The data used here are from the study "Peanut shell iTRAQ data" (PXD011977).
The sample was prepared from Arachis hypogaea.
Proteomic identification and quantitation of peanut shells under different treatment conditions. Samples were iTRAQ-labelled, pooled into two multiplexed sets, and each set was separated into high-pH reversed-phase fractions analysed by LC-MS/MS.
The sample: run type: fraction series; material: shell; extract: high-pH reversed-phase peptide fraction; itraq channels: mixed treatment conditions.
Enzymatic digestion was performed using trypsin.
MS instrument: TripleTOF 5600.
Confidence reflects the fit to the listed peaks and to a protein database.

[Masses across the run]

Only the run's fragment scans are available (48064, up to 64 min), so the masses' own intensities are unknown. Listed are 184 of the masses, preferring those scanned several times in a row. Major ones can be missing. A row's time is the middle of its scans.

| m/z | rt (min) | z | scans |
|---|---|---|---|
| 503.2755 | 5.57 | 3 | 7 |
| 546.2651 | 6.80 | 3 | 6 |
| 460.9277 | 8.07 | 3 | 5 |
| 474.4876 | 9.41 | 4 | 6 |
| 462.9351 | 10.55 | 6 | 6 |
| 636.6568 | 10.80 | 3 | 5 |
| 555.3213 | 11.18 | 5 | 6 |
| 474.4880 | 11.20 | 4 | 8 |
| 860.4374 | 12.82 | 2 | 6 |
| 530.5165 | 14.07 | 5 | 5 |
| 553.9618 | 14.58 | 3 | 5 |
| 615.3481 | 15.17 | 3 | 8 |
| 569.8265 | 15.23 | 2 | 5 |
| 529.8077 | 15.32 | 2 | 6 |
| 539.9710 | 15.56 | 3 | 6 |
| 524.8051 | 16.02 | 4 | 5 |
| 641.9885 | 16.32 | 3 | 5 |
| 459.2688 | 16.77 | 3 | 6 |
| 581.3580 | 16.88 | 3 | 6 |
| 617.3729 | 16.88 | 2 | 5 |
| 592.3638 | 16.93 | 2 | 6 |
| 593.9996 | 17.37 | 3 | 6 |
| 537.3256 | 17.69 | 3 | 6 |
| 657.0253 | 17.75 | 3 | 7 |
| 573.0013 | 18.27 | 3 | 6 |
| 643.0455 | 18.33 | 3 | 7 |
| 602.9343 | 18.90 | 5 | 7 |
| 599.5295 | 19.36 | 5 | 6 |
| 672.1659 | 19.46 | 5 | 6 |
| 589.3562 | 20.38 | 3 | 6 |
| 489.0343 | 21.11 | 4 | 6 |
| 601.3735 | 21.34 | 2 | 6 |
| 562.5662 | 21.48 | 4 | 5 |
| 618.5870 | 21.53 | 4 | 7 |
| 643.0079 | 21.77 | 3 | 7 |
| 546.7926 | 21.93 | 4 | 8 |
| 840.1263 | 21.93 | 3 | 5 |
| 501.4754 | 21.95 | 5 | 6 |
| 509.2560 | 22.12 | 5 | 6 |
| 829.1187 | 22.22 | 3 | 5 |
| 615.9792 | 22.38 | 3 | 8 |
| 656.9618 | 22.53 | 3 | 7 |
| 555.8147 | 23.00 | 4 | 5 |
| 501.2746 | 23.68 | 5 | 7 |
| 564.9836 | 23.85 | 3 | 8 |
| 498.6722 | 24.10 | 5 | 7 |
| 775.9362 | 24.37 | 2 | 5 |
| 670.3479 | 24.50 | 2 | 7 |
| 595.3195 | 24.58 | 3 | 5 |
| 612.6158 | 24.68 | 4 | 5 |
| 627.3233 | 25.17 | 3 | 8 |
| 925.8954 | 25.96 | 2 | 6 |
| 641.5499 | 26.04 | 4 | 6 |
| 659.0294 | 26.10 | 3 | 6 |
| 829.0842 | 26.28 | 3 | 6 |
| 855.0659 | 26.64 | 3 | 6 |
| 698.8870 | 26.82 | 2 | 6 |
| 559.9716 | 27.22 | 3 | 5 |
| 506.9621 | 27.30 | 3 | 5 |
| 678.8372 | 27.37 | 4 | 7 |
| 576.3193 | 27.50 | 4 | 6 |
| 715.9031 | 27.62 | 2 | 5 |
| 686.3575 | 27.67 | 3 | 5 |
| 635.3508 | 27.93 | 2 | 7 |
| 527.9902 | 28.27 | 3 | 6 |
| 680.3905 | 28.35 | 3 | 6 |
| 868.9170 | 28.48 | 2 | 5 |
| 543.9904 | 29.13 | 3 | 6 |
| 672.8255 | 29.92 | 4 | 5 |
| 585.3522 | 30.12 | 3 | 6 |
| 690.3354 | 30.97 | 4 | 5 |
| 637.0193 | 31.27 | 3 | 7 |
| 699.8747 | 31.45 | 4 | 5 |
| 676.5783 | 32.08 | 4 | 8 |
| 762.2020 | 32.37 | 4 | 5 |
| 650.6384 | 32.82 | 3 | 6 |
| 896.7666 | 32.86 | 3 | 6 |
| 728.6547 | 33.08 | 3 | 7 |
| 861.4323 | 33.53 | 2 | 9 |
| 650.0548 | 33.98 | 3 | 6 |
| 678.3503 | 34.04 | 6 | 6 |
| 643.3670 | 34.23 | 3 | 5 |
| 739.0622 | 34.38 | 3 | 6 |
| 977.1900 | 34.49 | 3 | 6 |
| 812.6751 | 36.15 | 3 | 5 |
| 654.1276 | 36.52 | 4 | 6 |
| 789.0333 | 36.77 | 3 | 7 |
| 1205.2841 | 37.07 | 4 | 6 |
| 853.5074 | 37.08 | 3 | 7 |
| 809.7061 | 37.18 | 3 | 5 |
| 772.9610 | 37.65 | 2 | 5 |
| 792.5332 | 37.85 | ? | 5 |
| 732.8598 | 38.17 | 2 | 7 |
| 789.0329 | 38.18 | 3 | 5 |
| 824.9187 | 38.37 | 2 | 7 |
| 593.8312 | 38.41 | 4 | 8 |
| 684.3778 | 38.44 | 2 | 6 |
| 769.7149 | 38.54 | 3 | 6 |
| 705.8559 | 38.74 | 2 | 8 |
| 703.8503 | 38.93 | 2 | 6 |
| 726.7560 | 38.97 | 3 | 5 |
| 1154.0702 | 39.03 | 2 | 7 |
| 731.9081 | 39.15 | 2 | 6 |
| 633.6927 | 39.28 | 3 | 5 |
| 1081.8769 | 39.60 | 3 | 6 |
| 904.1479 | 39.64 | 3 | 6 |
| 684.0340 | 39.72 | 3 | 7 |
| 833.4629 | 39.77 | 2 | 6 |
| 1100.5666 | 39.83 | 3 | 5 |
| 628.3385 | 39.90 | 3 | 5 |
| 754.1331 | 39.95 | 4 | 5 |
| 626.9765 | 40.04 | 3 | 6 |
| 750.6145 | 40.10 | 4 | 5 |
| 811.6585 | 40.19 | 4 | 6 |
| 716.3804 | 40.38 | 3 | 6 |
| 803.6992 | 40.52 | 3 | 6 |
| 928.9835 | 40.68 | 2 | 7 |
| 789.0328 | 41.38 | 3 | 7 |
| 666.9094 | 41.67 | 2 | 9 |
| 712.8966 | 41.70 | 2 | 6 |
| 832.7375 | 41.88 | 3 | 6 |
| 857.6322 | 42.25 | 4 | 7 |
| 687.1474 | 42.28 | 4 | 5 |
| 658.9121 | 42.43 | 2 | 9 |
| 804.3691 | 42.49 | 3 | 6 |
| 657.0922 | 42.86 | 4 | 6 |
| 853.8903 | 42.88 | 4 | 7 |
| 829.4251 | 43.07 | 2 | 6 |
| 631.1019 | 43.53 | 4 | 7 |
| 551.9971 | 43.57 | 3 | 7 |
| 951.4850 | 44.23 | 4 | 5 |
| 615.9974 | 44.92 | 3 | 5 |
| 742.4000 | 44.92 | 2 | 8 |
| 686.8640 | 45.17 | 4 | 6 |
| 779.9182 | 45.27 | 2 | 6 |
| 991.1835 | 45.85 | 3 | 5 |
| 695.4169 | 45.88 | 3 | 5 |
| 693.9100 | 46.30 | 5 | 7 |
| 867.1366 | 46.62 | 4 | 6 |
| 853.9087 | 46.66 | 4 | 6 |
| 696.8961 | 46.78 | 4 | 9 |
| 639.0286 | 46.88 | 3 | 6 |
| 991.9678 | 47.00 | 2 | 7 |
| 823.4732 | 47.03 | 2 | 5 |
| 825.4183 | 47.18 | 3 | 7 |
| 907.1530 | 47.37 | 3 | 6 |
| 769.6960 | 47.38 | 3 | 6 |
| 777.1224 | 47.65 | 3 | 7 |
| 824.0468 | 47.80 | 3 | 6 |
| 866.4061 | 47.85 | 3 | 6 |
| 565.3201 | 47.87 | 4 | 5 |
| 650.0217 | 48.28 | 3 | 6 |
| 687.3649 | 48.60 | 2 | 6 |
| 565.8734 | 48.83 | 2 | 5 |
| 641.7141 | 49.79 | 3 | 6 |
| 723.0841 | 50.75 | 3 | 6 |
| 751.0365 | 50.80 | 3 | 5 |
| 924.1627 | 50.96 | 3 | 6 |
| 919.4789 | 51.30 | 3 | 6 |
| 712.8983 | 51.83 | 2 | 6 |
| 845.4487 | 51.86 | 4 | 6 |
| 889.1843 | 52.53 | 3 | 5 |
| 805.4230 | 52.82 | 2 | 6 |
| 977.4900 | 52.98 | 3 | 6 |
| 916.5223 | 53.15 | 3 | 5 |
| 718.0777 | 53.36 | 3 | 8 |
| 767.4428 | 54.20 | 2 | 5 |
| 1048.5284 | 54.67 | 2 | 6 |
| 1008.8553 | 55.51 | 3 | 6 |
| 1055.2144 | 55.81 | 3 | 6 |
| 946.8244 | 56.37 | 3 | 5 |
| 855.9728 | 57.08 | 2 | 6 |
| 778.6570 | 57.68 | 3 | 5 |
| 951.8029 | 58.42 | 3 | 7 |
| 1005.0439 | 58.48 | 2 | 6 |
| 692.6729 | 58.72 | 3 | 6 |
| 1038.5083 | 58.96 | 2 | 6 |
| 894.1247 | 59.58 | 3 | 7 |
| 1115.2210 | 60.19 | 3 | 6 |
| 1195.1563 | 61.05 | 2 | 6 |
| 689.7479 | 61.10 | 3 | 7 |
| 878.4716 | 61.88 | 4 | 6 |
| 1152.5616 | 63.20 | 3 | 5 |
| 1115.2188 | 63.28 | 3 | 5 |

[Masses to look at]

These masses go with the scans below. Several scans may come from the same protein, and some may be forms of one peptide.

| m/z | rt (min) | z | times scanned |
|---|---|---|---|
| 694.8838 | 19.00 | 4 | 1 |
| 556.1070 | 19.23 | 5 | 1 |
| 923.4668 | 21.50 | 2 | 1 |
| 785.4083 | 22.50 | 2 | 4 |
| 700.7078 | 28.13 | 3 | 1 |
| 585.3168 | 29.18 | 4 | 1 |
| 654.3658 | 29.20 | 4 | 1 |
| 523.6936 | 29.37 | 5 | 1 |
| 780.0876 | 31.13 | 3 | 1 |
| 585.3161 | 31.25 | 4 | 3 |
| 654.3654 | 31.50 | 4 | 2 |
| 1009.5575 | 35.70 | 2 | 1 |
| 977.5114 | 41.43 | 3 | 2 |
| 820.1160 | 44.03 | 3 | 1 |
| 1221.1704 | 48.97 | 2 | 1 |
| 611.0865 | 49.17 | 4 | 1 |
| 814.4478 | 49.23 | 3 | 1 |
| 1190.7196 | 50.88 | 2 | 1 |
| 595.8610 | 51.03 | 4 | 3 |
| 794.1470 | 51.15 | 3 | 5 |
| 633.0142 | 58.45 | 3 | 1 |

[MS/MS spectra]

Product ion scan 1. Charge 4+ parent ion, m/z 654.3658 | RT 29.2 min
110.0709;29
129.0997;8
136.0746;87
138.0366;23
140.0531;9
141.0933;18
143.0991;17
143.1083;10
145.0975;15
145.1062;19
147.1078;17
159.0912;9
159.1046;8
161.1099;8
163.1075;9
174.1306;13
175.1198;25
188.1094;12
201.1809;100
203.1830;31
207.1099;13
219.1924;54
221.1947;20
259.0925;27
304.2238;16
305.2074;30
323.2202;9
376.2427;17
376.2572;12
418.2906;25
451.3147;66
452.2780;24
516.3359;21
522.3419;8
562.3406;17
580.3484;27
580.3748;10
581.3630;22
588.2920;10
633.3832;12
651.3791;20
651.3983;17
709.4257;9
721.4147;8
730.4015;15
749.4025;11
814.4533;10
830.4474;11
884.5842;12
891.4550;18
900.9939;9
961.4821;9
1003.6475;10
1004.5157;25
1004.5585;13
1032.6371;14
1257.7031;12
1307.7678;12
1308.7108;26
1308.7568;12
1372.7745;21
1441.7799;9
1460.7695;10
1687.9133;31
Proposed sequence: (itraq8)-FK(itraq8)FPEN(deam)SVELYAEK(itraq8) (very likely)
Protein: a variant or close relative of 40S ribosomal protein S3 (Ahy_A01g001693, A0A0A6ZDX8)
Peak assignments: 451.3147 y1 | 651.3983 y3 | 814.4533 y4 | 452.2780 b1 | 884.5842 b2 | 516.3359 b3++ | 1372.7745 b6 | 730.4015 b7++ | 1687.9133 b9 | 900.9939 b10++ | 562.3406 y2-H2O | 633.3832 y3-H2O | 1441.7799 b7-H2O | 721.4147 b7-H2O++ | 1003.6475 a3 | 136.0746 Imm-Y

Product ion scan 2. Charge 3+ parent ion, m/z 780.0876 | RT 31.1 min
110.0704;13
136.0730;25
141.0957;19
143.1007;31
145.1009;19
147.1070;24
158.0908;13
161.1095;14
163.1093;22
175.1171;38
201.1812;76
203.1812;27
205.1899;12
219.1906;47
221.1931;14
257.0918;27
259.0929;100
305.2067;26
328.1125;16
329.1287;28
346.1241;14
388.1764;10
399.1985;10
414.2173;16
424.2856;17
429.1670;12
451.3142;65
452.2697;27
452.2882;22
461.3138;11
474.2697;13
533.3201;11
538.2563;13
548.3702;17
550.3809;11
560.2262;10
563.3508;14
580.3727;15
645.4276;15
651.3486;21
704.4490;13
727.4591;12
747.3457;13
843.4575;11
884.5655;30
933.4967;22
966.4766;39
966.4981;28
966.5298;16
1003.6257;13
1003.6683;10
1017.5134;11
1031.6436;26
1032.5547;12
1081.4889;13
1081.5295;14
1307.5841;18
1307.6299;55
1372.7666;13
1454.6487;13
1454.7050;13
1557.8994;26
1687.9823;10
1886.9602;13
Proposed sequence: (itraq8)-FK(itraq8)FPEN(deam)SVELYAER (near certain)
Protein: 40S ribosomal protein S3 (Ahy_A01g001693, A0A0A6ZDX8)
Peak assignments: 175.1171 y1 | 538.2563 y4 | 651.3486 y5 | 966.4981 y8 | 1081.5295 y9 | 1307.6299 y11 | 1454.7050 y12 | 1886.9602 y13 | 452.2882 b1 | 884.5655 b2 | 1031.6436 b3 | 1372.7666 b6 | 158.0908 y1-NH3 | 424.2856 a1 | 1003.6683 a3 | 136.0730 Imm-Y

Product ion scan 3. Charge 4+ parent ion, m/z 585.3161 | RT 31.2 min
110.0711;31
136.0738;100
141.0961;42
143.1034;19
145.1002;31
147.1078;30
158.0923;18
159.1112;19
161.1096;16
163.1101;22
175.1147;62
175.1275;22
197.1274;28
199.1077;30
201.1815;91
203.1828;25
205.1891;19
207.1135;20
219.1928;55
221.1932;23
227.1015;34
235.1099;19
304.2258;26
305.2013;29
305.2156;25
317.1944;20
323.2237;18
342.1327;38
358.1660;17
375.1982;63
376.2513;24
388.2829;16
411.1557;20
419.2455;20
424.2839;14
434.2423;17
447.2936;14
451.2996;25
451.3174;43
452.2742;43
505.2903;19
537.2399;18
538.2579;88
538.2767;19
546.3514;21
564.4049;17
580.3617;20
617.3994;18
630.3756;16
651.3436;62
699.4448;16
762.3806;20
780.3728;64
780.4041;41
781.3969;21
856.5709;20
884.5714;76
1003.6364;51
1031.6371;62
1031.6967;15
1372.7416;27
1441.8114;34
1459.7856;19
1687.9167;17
The same neutral mass as scan 2, at another charge and at about the same time. Recurring here: scan 2's b2, b3, b6, y1, y4 and y5.
Proposed sequence: (itraq8)-FK(itraq8)FPEN(deam)SVELYAER (very likely) or (itraq8)-FK(itraq8)FPENSVELYAER via the M+1 peak (long shot)
Deamidation and a 13C precursor both add about 1 Da.
Protein: 40S ribosomal protein S3 (Ahy_A01g001693, A0A0A6ZDX8)
Peak assignments, taking the likeliest candidate: 175.1147 y1 | 375.1982 y3 | 538.2579 y4 | 651.3436 y5 | 780.4041 y6 | 452.2742 b1 | 884.5714 b2 | 1031.6371 b3 | 1372.7416 b6 | 1459.7856 b7 | 1687.9167 b9 | 158.0923 y1-NH3 | 358.1660 y3-NH3 | 762.3806 y6-H2O | 1441.8114 b7-H2O | 424.2839 a1 | 856.5709 a2 | 1003.6364 a3 | 136.0738 Imm-Y

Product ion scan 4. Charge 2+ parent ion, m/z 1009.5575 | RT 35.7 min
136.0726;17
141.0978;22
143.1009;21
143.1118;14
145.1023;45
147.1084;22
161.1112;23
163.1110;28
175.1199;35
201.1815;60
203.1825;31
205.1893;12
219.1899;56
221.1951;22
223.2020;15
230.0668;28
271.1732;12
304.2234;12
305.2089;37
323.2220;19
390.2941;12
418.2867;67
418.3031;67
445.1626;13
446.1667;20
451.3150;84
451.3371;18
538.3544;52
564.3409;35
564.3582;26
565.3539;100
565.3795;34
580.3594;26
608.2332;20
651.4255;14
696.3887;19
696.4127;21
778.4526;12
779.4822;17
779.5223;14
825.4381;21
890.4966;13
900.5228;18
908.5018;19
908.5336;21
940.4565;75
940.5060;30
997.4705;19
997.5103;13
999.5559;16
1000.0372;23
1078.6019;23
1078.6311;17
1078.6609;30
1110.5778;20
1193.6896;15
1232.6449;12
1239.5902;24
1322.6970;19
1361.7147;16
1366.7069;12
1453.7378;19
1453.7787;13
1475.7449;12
Proposed sequence: unknown

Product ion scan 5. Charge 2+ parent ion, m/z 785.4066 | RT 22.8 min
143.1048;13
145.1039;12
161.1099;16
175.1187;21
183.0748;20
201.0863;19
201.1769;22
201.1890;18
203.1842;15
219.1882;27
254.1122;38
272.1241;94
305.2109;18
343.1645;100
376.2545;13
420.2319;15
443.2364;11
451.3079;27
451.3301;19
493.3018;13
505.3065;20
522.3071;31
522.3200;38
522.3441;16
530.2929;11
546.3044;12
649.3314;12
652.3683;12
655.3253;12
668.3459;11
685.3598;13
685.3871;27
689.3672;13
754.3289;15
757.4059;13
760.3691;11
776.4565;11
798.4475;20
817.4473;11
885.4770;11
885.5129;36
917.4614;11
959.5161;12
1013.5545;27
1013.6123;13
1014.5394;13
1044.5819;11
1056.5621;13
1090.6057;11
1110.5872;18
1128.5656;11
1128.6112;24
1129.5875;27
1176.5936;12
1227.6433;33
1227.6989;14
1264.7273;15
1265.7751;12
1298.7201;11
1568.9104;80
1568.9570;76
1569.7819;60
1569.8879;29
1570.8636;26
Proposed sequence: (ac)-GTAAVDQSLYPLHR (near certain)
Protein: Phosphoglycerate mutase-like protein (Ahy_B07g086564, A0A444YA76)
Peak assignments: 175.1187 y1 | 522.3200 y4 | 685.3871 y5 | 798.4475 y6 | 885.4770 y7 | 1013.5545 y8 | 1128.5656 y9 | 1227.6433 y10 | 685.3598 y12++ | 201.0863 b2 | 272.1241 b3 | 343.1645 b4 | 668.3459 y5-NH3 | 1110.5872 y9-H2O | 183.0748 b2-H2O | 254.1122 b3-H2O | 754.3289 b8-H2O

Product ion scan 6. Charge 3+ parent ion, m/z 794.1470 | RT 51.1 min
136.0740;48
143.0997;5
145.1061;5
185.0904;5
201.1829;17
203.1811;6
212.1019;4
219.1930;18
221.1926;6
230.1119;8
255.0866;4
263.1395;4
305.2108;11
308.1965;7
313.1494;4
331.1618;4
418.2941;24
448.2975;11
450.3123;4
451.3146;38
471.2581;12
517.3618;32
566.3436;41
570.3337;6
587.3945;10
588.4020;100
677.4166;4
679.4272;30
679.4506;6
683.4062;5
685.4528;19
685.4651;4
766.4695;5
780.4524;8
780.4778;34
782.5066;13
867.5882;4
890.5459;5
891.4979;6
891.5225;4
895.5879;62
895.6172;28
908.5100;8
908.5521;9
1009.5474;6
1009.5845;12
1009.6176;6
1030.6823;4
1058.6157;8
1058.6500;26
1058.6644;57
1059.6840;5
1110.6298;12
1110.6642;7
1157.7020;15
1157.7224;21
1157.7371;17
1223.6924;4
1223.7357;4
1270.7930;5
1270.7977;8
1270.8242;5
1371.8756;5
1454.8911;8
Proposed sequence: (itraq8)-LVAPPLYVLTTQTLDK(itraq8) (near certain)
Protein: S1 motif domain-containing protein (Ahy_A10g049933, A0A445B891)
Peak assignments: 451.3146 y1 | 566.3436 y2 | 679.4272 y3 | 780.4778 y4 | 1009.5845 y6 | 1110.6298 y7 | 1223.7357 y8 | 418.2941 b1 | 517.3618 b2 | 588.4020 b3 | 685.4528 b4 | 782.5066 b5 | 895.5879 b6 | 1058.6500 b7 | 1157.7224 b8 | 1270.7977 b9 | 1371.8756 b10 | 891.4979 y5-NH3 | 1454.8911 b11-H2O | 212.1019 internal-TQ-H2O | 230.1119 internal-TQ | 263.1395 internal-YV | 308.1965 internal-PPL | 313.1494 internal-TTQ-H2O | 331.1618 internal-TTQ | 471.2581 internal-PPLY | 683.4062 internal-PPLYVL | 136.0740 Imm-Y | 305.2108 cleaved tag

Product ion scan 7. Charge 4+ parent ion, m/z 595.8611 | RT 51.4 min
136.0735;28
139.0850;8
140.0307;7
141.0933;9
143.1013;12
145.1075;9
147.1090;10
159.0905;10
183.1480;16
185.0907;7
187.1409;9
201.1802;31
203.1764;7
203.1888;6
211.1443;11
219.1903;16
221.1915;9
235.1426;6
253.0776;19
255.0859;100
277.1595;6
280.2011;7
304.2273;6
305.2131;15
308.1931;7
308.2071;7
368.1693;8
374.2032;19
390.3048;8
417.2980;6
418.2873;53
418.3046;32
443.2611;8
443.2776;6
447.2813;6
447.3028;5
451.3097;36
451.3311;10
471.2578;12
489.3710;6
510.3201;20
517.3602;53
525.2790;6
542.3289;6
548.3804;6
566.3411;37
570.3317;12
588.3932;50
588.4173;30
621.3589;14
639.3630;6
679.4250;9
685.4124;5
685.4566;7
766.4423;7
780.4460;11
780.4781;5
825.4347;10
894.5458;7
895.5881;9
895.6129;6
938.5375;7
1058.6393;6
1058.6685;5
The same neutral mass as scan 6, in a different charge state and at about the same time. The peaks in common include scan 6's b3, b4, b6, b7, y1, y2, y3 and y4.
Proposed sequence: (itraq8)-LVAPPLYVLTTQTLDK(itraq8) (near certain)
Protein: S1 motif domain-containing protein (Ahy_A10g049933, A0A445B891)
Peak assignments: 451.3097 y1 | 566.3411 y2 | 679.4250 y3 | 780.4781 y4 | 418.3046 b1 | 517.3602 b2 | 588.3932 b3 | 685.4566 b4 | 895.5881 b6 | 1058.6685 b7 | 390.3048 a1 | 489.3710 a2 | 308.1931 internal-PPL | 374.2032 internal-PLY | 471.2578 internal-PPLY | 136.0735 Imm-Y | 305.2131 cleaved tag

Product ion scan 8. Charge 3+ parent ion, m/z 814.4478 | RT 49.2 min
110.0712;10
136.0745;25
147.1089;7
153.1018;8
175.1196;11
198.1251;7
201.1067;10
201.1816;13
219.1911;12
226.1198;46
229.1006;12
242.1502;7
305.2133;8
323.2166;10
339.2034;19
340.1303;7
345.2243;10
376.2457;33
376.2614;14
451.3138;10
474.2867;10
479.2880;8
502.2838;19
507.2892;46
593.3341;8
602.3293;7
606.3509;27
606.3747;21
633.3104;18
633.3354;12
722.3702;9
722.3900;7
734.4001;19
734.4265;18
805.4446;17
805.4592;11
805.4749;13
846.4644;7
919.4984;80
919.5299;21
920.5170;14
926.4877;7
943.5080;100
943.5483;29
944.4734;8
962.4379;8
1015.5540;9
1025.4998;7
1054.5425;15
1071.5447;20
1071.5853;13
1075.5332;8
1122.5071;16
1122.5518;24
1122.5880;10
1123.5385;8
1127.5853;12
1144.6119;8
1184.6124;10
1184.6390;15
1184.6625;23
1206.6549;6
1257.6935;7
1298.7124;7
Proposed sequence: (itraq8)-AMVQANPQILQPMLQELGR (near certain)
Protein: DNA repair protein RAD23 (Ahy_A04g017094, A0A445D9W3)
Peak assignments: 175.1196 y1 | 345.2243 y3 | 602.3293 y5 | 846.4644 y7 | 943.5080 y8 | 1071.5447 y9 | 1184.6390 y10 | 376.2457 b1 | 507.2892 b2 | 606.3509 b3 | 734.4265 b4 | 805.4592 b5 | 919.4984 b6 | 1144.6119 b8 | 1257.6935 b9 | 926.4877 y8-NH3 | 1054.5425 y9-NH3 | 1127.5853 b8-NH3 | 479.2880 a2 | 198.1251 internal-PQ-CO | 201.1067 internal-PM-CO | 226.1198 internal-PQ | 229.1006 internal-PM | 242.1502 internal-QI | 339.2034 internal-PQI | 305.2133 cleaved tag

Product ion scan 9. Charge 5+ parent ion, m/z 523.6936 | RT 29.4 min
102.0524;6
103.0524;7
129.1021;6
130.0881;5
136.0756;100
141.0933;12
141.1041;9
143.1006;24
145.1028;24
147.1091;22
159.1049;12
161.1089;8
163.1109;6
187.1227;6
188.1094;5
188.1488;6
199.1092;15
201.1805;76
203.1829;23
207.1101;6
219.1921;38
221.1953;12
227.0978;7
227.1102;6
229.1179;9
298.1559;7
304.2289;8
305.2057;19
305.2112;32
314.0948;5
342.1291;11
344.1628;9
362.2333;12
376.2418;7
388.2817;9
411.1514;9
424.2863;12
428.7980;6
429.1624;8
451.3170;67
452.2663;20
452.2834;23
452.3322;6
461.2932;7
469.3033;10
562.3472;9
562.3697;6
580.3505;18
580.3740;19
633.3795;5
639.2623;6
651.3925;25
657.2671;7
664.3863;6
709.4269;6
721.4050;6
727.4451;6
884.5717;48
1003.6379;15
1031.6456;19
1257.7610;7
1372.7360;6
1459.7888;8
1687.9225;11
The same neutral mass as scan 1, in a different charge state and at about the same time. Shared peaks include scan 1's b1, b2, b9, y1 and y3.
Proposed sequence: (itraq8)-FK(itraq8)FPEN(deam)SVELYAEK(itraq8) (very likely)
Protein: a variant or close relative of 40S ribosomal protein S3 (Ahy_A01g001693, A0A0A6ZDX8)
Peak assignments: 451.3170 y1 | 580.3505 y2 | 651.3925 y3 | 452.2834 b1 | 884.5717 b2 | 1031.6456 b3 | 1257.7610 b5 | 1459.7888 b7 | 1687.9225 b9 | 562.3472 y2-H2O | 633.3795 y3-H2O | 721.4050 b7-H2O++ | 424.2863 a1 | 1003.6379 a3 | 342.1291 internal-PEN(deam) | 429.1624 internal-PEN(deam)S | 657.2671 internal-PEN(deam)SVE | 136.0756 Imm-Y | 305.2112 cleaved tag

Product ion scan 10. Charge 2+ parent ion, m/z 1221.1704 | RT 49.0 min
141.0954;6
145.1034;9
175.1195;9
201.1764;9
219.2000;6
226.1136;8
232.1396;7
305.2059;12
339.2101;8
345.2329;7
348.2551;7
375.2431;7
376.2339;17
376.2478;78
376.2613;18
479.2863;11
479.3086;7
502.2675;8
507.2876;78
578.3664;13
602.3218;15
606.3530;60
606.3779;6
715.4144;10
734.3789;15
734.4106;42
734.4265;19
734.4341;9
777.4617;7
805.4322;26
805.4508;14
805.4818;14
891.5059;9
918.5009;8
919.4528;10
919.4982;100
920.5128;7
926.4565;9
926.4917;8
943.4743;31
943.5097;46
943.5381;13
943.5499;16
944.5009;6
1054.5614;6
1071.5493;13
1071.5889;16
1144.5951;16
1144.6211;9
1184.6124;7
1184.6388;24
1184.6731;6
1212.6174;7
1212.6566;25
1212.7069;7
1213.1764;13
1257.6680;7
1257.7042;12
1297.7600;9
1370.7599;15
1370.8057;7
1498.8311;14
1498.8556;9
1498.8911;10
Same neutral mass as scan 8, in a different charge state and at about the same time. The peaks in common include that scan's b6, b8, b9, y1, y5, y8, y9 and y10.
Proposed sequence: (itraq8)-AMVQANPQILQPMLQELGR (near certain)
Protein: DNA repair protein RAD23 (Ahy_A04g017094, A0A445D9W3)
Peak assignments: 175.1195 y1 | 232.1396 y2 | 602.3218 y5 | 715.4144 y6 | 943.5097 y8 | 1071.5493 y9 | 1184.6388 y10 | 918.5009 y16++ | 376.2478 b1 | 507.2876 b2 | 606.3530 b3 | 734.4106 b4 | 805.4508 b5 | 919.4982 b6 | 1144.6211 b8 | 1257.7042 b9 | 1370.7599 b10 | 1498.8311 b11 | 926.4917 y8-NH3 | 348.2551 a1 | 479.2863 a2 | 578.3664 a3 | 777.4617 a5 | 1212.6566 p-NH3++

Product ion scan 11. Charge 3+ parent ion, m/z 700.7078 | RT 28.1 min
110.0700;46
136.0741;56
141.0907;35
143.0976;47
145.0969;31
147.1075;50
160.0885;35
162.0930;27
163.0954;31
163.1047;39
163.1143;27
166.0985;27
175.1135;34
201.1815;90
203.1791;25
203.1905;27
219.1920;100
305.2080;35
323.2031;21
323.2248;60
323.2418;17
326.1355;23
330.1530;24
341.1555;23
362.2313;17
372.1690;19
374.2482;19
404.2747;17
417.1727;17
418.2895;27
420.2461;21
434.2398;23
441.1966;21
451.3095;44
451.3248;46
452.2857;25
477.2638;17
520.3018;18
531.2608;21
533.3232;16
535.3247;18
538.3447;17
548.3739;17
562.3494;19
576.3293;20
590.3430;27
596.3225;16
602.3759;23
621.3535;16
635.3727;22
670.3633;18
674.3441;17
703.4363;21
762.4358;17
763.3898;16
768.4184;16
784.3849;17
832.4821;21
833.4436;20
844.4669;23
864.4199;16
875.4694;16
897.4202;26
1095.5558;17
Proposed sequence: no peptide assigned

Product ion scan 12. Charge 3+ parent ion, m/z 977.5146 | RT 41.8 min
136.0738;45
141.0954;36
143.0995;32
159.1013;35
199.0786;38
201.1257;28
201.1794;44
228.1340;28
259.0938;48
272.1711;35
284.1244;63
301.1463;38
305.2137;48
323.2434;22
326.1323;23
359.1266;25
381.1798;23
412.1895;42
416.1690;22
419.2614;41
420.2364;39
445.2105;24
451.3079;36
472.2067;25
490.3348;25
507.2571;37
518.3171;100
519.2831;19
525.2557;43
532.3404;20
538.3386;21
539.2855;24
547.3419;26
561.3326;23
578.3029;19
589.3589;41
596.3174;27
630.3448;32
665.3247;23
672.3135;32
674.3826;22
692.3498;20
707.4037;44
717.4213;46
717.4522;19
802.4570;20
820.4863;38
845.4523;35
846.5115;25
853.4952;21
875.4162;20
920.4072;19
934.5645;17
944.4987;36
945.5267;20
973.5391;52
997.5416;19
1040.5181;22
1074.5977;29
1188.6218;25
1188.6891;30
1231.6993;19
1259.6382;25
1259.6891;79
Proposed sequence: (itraq8)-NVAQQQTNAPADQLASLSLNENLVS via the M+1 peak (toss-up) or (itraq8)-NVAQQQTNAPADQLASLSLN(deam)ENLVS (long shot) or (itraq8)-NVAQQQTNAPADQLASLSLNEN(deam)LVS (long shot)
Deamidation and a 13C precursor both add about 1 Da.
Protein: Polyadenylate-binding protein (Ahy_A08g037932, A0A445BS64), if the peptide is right
Peak assignments, taking the likeliest candidate: 419.2614 b1 | 518.3171 b2 | 589.3589 b3 | 717.4213 b4 | 973.5391 b6 | 1074.5977 b7 | 1188.6218 b8 | 1259.6891 b9 | 490.3348 a2 | 284.1244 internal-PAD | 305.2137 cleaved tag

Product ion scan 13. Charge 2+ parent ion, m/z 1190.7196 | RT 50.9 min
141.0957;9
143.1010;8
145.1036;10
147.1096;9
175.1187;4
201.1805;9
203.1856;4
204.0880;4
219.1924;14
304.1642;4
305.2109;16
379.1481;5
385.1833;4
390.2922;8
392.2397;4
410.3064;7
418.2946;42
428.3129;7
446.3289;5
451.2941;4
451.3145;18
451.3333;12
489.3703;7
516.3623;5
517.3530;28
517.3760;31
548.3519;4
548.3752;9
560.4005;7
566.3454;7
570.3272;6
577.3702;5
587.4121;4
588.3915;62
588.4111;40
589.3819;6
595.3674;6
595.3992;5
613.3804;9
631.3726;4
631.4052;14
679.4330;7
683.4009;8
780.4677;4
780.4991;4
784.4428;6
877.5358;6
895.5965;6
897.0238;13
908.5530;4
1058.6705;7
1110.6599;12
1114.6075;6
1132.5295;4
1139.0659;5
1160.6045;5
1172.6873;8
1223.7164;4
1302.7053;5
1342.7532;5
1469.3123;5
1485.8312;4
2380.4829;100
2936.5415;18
The same neutral mass as scan 6, in a different charge state and at about the same time. The peaks in common include scan 6's b3, b6, b7, y1, y2, y3, y4 and y8.
Proposed sequence: (itraq8)-LVAPPLYVLTTQTLDK(itraq8) (near certain)
Protein: S1 motif domain-containing protein (Ahy_A10g049933, A0A445B891)
Peak assignments: 451.3145 y1 | 566.3454 y2 | 679.4330 y3 | 780.4677 y4 | 908.5530 y5 | 1223.7164 y8 | 1485.8312 y10 | 897.0238 y13++ | 418.2946 b1 | 588.4111 b3 | 895.5965 b6 | 1058.6705 b7 | 489.3703 a2 | 560.4005 a3 | 570.3272 internal-PPLYV | 305.2109 cleaved tag

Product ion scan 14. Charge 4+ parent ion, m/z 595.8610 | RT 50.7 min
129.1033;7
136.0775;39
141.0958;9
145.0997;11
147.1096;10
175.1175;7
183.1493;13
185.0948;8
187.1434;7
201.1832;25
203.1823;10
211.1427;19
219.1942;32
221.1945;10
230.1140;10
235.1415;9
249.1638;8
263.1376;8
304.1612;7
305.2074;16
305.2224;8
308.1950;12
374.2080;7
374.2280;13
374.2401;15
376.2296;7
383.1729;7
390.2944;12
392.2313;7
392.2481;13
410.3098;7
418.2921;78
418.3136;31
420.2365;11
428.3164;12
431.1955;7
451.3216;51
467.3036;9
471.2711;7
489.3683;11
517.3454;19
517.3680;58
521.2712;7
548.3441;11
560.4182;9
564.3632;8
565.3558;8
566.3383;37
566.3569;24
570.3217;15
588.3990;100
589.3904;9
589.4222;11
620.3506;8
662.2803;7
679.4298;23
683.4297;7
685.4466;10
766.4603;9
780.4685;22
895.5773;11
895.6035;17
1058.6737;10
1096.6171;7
Same precursor as scan 7. Recurring here: scan 7's b3, b4, b6, b7, y1, y2, y3 and y4.
Proposed sequence: (itraq8)-LVAPPLYVLTTQTLDK(itraq8) (near certain)
Protein: S1 motif domain-containing protein (Ahy_A10g049933, A0A445B891)
Peak assignments: 451.3216 y1 | 566.3383 y2 | 679.4298 y3 | 780.4685 y4 | 418.2921 b1 | 517.3680 b2 | 588.3990 b3 | 685.4466 b4 | 895.6035 b6 | 1058.6737 b7 | 548.3441 y2-H2O | 390.2944 a1 | 489.3683 a2 | 560.4182 a3 | 183.1493 internal-PL-CO | 211.1427 internal-PL | 230.1140 internal-TQ | 235.1415 internal-YV-CO | 263.1376 internal-YV | 308.1950 internal-PPL | 374.2080 internal-PLY | 136.0775 Imm-Y

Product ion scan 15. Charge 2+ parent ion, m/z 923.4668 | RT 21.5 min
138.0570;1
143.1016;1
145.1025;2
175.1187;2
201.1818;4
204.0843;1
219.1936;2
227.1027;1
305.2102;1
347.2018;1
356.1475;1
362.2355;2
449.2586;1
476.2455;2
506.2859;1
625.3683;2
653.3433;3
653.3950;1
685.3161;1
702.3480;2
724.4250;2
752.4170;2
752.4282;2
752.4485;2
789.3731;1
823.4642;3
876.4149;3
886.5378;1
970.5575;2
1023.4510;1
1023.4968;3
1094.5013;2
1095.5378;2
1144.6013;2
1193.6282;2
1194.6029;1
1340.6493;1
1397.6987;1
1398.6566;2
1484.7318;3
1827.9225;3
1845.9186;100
Proposed sequence: (itraq8)-GSGFVAFSSPEEATR (near certain)
Protein: Polyadenylate-binding protein (Ahy_A08g037932, A0A445BS64)
Peak assignments: 175.1187 y1 | 347.2018 y3 | 476.2455 y4 | 702.3480 y6 | 789.3731 y7 | 876.4149 y8 | 1094.5013 y10 | 1340.6493 y12 | 362.2355 b1 | 449.2586 b2 | 506.2859 b3 | 653.3433 b4 | 752.4282 b5 | 823.4642 b6 | 1144.6013 b9 | 685.3161 y6-NH3 | 724.4250 a5 | 1845.9186 p | 305.2102 cleaved tag

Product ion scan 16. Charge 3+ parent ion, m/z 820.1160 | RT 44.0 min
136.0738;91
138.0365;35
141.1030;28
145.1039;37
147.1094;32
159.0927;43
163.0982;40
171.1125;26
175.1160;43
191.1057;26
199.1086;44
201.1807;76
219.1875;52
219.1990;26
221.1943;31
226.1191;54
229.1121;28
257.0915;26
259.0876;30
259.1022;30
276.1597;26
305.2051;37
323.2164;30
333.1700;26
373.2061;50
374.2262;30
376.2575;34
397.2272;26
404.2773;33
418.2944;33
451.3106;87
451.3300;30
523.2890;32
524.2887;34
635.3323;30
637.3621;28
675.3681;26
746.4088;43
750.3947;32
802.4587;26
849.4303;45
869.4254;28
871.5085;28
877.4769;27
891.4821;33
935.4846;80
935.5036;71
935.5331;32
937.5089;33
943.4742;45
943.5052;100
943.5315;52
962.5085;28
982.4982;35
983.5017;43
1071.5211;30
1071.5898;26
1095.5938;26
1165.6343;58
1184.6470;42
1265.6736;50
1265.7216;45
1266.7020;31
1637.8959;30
Proposed sequence: (itraq8)-AM(ox)VQANPQILQPMLQELGR via the M+1 peak (long shot) or (itraq8)-LQPRYYSISSSPRFAPQR via the M+1 peak (long shot)
Different peptides fit this precursor.
Protein: DNA repair protein RAD23 (Ahy_A04g017094, A0A445D9W3), if the peptide is right
Peak assignments, taking the likeliest candidate: 175.1160 y1 | 943.5052 y8 | 1184.6470 y10 | 523.2890 b2 | 935.4846 b6 | 524.2887 b2 iso1

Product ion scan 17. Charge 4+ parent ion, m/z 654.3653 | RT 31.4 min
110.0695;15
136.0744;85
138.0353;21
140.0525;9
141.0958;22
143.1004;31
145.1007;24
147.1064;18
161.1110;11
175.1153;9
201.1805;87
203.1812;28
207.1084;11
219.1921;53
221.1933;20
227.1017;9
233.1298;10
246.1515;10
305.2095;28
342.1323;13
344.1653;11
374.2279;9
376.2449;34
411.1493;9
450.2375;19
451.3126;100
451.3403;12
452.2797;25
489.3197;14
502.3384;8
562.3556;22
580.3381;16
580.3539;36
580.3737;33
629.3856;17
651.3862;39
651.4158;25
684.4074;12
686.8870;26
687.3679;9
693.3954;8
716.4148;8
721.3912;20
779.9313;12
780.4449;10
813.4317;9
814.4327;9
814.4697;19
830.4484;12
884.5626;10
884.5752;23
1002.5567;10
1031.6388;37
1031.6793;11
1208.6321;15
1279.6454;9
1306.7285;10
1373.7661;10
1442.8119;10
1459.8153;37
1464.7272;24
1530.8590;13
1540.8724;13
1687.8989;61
The same neutral mass as scan 9, at another charge, but 2 min later. The peaks in common include that scan's b1, b2, b3, b7, b9, y1, y2 and y3.
Proposed sequence: (itraq8)-FK(itraq8)FPEN(deam)SVELYAEK(itraq8) (very likely)
Protein: a variant or close relative of 40S ribosomal protein S3 (Ahy_A01g001693, A0A0A6ZDX8)
Peak assignments: 451.3126 y1 | 580.3539 y2 | 651.3862 y3 | 814.4697 y4 | 452.2797 b1 | 884.5752 b2 | 1031.6388 b3 | 629.3856 b5++ | 686.8870 b6++ | 1459.8153 b7 | 779.9313 b8++ | 1687.8989 b9 | 562.3556 y2-H2O | 721.3912 b7-H2O++ | 1540.8724 b8-H2O | 227.1017 internal-PE | 580.3737 internal-K(itraq8)F | 136.0744 Imm-Y | 305.2095 cleaved tag

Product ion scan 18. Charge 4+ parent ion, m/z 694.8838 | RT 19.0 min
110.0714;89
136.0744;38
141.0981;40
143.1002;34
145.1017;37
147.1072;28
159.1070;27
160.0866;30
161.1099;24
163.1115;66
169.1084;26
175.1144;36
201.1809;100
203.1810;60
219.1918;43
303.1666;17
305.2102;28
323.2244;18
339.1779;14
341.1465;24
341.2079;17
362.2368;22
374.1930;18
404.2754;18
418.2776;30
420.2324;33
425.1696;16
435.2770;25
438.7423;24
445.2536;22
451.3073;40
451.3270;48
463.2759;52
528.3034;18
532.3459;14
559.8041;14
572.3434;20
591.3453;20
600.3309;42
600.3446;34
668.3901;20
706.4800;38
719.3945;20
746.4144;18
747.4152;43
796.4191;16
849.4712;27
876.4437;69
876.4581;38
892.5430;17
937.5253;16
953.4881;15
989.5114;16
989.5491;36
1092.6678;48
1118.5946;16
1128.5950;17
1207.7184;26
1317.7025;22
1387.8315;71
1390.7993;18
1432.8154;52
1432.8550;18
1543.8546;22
Proposed sequence: (itraq8)-GTHFEIQVQPQDTVADVK(itraq8)R (near certain)
Protein: DNA repair protein RAD23 (Ahy_A04g017094, A0A445D9W3)
Peak assignments: 706.4800 y3 | 892.5430 y5 | 1092.6678 y7 | 1207.7184 y8 | 668.3901 y9++ | 1432.8154 y10 | 362.2368 b1 | 463.2759 b2 | 600.3446 b3 | 747.4152 b4 | 876.4581 b5 | 989.5491 b6 | 1543.8546 y11-NH3 | 600.3309 b8-NH3++ | 572.3434 a3 | 341.1465 internal-PQD | 110.0714 Imm-H

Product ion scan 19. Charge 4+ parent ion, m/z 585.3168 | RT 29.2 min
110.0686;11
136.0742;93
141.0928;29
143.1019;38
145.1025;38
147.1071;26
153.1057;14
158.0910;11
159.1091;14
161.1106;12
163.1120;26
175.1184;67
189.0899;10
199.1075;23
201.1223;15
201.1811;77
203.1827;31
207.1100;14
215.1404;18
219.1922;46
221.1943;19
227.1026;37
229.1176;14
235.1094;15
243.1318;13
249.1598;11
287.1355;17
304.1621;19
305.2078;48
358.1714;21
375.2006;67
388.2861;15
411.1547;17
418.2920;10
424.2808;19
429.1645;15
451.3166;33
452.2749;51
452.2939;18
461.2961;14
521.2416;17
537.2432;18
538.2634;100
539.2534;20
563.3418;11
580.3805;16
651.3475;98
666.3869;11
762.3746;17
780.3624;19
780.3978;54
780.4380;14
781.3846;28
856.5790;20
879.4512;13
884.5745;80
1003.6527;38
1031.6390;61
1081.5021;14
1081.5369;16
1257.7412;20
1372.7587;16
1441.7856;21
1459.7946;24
Same precursor as scan 3, but 2 min earlier. Recurring here: scan 3's b3, b6, b7, y1, y3, y4, y5 and y6.
Proposed sequence: (itraq8)-FK(itraq8)FPEN(deam)SVELYAER (very likely)
Protein: 40S ribosomal protein S3 (Ahy_A01g001693, A0A0A6ZDX8)
Peak assignments: 175.1184 y1 | 304.1621 y2 | 375.2006 y3 | 538.2634 y4 | 651.3475 y5 | 780.3978 y6 | 879.4512 y7 | 1081.5021 y9 | 452.2749 b1 | 884.5745 b2 | 1031.6390 b3 | 1257.7412 b5 | 1372.7587 b6 | 1459.7946 b7 | 158.0910 y1-NH3 | 287.1355 y2-NH3 | 358.1714 y3-NH3 | 521.2416 y4-NH3 | 762.3746 y6-H2O | 1441.7856 b7-H2O | 424.2808 a1 | 856.5790 a2 | 1003.6527 a3 | 199.1075 internal-PE-CO | 201.1223 internal-VE-CO | 227.1026 internal-PE | 229.1176 internal-VE | 243.1318 internal-EL | 136.0742 Imm-Y

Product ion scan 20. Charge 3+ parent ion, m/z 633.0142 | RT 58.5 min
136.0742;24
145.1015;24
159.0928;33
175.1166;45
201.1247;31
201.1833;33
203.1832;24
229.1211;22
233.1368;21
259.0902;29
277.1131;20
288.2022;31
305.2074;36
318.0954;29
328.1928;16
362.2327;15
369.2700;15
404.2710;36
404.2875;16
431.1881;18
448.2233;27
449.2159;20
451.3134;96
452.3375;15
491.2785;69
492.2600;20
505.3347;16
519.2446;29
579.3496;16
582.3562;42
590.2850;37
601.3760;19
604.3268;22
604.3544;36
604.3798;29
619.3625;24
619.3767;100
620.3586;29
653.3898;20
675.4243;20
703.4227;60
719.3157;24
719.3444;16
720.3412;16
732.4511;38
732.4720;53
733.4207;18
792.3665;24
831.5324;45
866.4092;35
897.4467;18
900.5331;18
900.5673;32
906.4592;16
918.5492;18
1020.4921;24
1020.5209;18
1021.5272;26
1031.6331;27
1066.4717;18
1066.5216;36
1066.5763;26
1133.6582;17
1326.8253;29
Proposed sequence: (itraq8)-VTNLVSLFEAAASDR (near certain)
Protein: Methyltransferase FkbM domain-containing protein (Ahy_A08g037569, A0A445BR97)
Peak assignments: 175.1166 y1 | 448.2233 y4 | 519.2446 y5 | 590.2850 y6 | 719.3444 y7 | 866.4092 y8 | 1066.5216 y10 | 404.2875 b1 | 505.3347 b2 | 619.3767 b3 | 732.4511 b4 | 831.5324 b5 | 918.5492 b6 | 1031.6331 b7 | 431.1881 y4-NH3 | 601.3760 b3-H2O | 900.5331 b6-H2O

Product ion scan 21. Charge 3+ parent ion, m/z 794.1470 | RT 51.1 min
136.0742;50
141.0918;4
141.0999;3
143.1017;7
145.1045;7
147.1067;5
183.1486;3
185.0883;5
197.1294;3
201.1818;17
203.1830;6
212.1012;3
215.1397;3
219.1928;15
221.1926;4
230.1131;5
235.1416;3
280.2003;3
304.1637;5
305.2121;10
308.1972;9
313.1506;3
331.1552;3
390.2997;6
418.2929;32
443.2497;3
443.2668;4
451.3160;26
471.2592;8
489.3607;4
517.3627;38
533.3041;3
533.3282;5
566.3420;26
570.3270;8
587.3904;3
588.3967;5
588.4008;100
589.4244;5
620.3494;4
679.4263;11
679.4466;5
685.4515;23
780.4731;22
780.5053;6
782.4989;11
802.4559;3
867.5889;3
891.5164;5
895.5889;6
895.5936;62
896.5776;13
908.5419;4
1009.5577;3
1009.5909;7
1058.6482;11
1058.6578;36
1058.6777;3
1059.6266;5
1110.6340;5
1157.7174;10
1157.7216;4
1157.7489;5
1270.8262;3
Same precursor as scan 6 and at about the same time. The peaks in common include scan 6's b7, b8, y1, y2, y3, y4, y6 and y7.
Proposed sequence: (itraq8)-LVAPPLYVLTTQTLDK(itraq8) (near certain)
Protein: S1 motif domain-containing protein (Ahy_A10g049933, A0A445B891)
Peak assignments: 451.3160 y1 | 566.3420 y2 | 679.4263 y3 | 780.4731 y4 | 908.5419 y5 | 1009.5909 y6 | 1110.6340 y7 | 418.2929 b1 | 517.3627 b2 | 588.4008 b3 | 685.4515 b4 | 782.4989 b5 | 895.5936 b6 | 1058.6578 b7 | 1157.7216 b8 | 1270.8262 b9 | 891.5164 y5-NH3 | 390.2997 a1 | 489.3607 a2 | 867.5889 a6 | 197.1294 internal-LT-H2O | 212.1012 internal-TQ-H2O | 215.1397 internal-LT | 230.1131 internal-TQ | 308.1972 internal-PPL | 471.2592 internal-PPLY | 570.3270 internal-PPLYV | 136.0742 Imm-Y | 305.2121 cleaved tag

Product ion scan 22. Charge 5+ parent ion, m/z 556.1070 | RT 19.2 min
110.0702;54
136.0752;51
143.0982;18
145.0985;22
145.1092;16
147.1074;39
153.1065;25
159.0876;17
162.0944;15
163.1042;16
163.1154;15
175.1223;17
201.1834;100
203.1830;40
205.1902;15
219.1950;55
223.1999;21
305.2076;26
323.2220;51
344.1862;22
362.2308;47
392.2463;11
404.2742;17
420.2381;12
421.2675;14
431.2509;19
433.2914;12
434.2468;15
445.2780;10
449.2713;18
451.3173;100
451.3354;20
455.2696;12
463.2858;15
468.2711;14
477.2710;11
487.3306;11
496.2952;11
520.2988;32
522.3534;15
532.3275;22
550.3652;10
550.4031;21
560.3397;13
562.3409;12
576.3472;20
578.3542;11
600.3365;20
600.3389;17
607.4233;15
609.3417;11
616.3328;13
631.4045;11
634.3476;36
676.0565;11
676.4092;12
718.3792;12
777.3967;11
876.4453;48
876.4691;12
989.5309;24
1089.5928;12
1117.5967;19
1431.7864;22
Same neutral mass as scan 18, in a different charge state and at about the same time. Recurring here: scan 18's b1, b2, b3, b5 and b6.
Proposed sequence: (itraq8)-GTHFEIQVQPQDTVADVK(itraq8)R (very likely)
Protein: DNA repair protein RAD23 (Ahy_A04g017094, A0A445D9W3)
Peak assignments: 175.1223 y1 | 607.4233 y2 | 362.2308 b1 | 463.2858 b2 | 600.3389 b3 | 876.4453 b5 | 989.5309 b6 | 1117.5967 b7 | 445.2780 b2-H2O | 1089.5928 a7 | 110.0702 Imm-H

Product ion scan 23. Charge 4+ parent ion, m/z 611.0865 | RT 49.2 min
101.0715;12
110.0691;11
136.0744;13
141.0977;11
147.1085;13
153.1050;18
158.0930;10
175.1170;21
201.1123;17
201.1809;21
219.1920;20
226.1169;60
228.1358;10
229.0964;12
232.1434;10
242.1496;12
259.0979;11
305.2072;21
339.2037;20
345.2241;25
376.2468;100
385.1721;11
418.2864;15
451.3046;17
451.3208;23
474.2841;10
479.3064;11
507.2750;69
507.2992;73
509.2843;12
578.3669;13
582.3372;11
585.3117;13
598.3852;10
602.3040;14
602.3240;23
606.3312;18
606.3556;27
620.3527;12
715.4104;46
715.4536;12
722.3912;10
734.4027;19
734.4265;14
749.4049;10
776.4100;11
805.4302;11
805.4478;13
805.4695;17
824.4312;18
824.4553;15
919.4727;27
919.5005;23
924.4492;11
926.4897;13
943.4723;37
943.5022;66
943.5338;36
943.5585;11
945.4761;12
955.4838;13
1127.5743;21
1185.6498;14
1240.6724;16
The same neutral mass as scan 8, at another charge and at about the same time. The peaks in common include scan 8's b3, b4, b5, b6, y1, y3, y5 and y8.
Proposed sequence: (itraq8)-AMVQANPQILQPMLQELGR (near certain)
Protein: DNA repair protein RAD23 (Ahy_A04g017094, A0A445D9W3)
Peak assignments: 175.1170 y1 | 232.1434 y2 | 345.2241 y3 | 602.3240 y5 | 715.4104 y6 | 943.5022 y8 | 376.2468 b1 | 507.2992 b2 | 606.3556 b3 | 734.4265 b4 | 805.4478 b5 | 919.5005 b6 | 158.0930 y1-NH3 | 926.4897 y8-NH3 | 1127.5743 b8-NH3 | 1240.6724 b9-NH3 | 578.3669 a3 | 339.2037 internal-PQI | 101.0715 Imm-Q

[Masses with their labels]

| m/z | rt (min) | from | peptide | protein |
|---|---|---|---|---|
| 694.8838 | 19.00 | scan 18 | (itraq8)-GTHFEIQVQPQDTVADVK(itraq8)R | DNA repair protein RAD23 (A0A445D9W3) |
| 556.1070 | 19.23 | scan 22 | (itraq8)-GTHFEIQVQPQDTVADVK(itraq8)R | DNA repair protein RAD23 (A0A445D9W3) |
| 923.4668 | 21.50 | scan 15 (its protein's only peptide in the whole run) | (itraq8)-GSGFVAFSSPEEATR | Polyadenylate-binding protein (A0A445BS64) (rests on one peptide) |
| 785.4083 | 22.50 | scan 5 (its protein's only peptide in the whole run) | (ac)-GTAAVDQSLYPLHR | Phosphoglycerate mutase-like protein (A0A444YA76) (rests on one peptide) |
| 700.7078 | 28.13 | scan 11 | unlabelled | - |
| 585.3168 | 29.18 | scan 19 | (itraq8)-FK(itraq8)FPEN(deam)SVELYAER | 40S ribosomal protein S3 (A0A0A6ZDX8) |
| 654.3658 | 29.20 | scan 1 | (itraq8)-FK(itraq8)FPEN(deam)SVELYAEK(itraq8) | a variant or close relative of 40S ribosomal protein S3 (A0A0A6ZDX8) |
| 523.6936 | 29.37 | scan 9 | (itraq8)-FK(itraq8)FPEN(deam)SVELYAEK(itraq8) | a variant or close relative of 40S ribosomal protein S3 (A0A0A6ZDX8) |
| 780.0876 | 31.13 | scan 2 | (itraq8)-FK(itraq8)FPEN(deam)SVELYAER | 40S ribosomal protein S3 (A0A0A6ZDX8) |
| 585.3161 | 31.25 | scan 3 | (itraq8)-FK(itraq8)FPEN(deam)SVELYAER | 40S ribosomal protein S3 (A0A0A6ZDX8) |
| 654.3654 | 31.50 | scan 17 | (itraq8)-FK(itraq8)FPEN(deam)SVELYAEK(itraq8) | a variant or close relative of 40S ribosomal protein S3 (A0A0A6ZDX8) |
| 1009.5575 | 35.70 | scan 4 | unlabelled | - |
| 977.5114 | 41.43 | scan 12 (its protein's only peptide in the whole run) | (itraq8)-NVAQQQTNAPADQLASLSLNENLVS via the M+1 peak (only a guess) | Polyadenylate-binding protein (A0A445BS64), if the peptide is right (rests on one peptide) |
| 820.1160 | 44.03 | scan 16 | (itraq8)-AM(ox)VQANPQILQPMLQELGR via the M+1 peak (only a guess) | DNA repair protein RAD23 (A0A445D9W3), if the peptide is right |
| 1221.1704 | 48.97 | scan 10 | (itraq8)-AMVQANPQILQPMLQELGR | DNA repair protein RAD23 (A0A445D9W3) |
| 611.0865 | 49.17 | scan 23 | (itraq8)-AMVQANPQILQPMLQELGR | DNA repair protein RAD23 (A0A445D9W3) |
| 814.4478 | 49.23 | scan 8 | (itraq8)-AMVQANPQILQPMLQELGR | DNA repair protein RAD23 (A0A445D9W3) |
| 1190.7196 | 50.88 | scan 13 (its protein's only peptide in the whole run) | (itraq8)-LVAPPLYVLTTQTLDK(itraq8) | S1 motif domain-containing protein (A0A445B891) (rests on one peptide) |
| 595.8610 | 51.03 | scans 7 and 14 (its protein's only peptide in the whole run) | (itraq8)-LVAPPLYVLTTQTLDK(itraq8) | S1 motif domain-containing protein (A0A445B891) (rests on one peptide) |
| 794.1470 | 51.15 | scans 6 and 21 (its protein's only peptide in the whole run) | (itraq8)-LVAPPLYVLTTQTLDK(itraq8) | S1 motif domain-containing protein (A0A445B891) (rests on one peptide) |
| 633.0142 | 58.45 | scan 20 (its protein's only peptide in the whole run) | (itraq8)-VTNLVSLFEAAASDR | Methyltransferase FkbM domain-containing protein (A0A445BR97) (rests on one peptide) |

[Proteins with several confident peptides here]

- Scans 1, 2, 3, 9, 17 and 19: 2 peptides of 40S ribosomal protein S3 (Ahy_A01g001693, A0A0A6ZDX8) or of its close relatives.
- Scans 8, 10, 18, 22 and 23: 2 peptides of DNA repair protein RAD23 (Ahy_A04g017094, A0A445D9W3). These scans cover residues 87-105 and 452-470 of its 561 residues. Scan 16 may belong here too.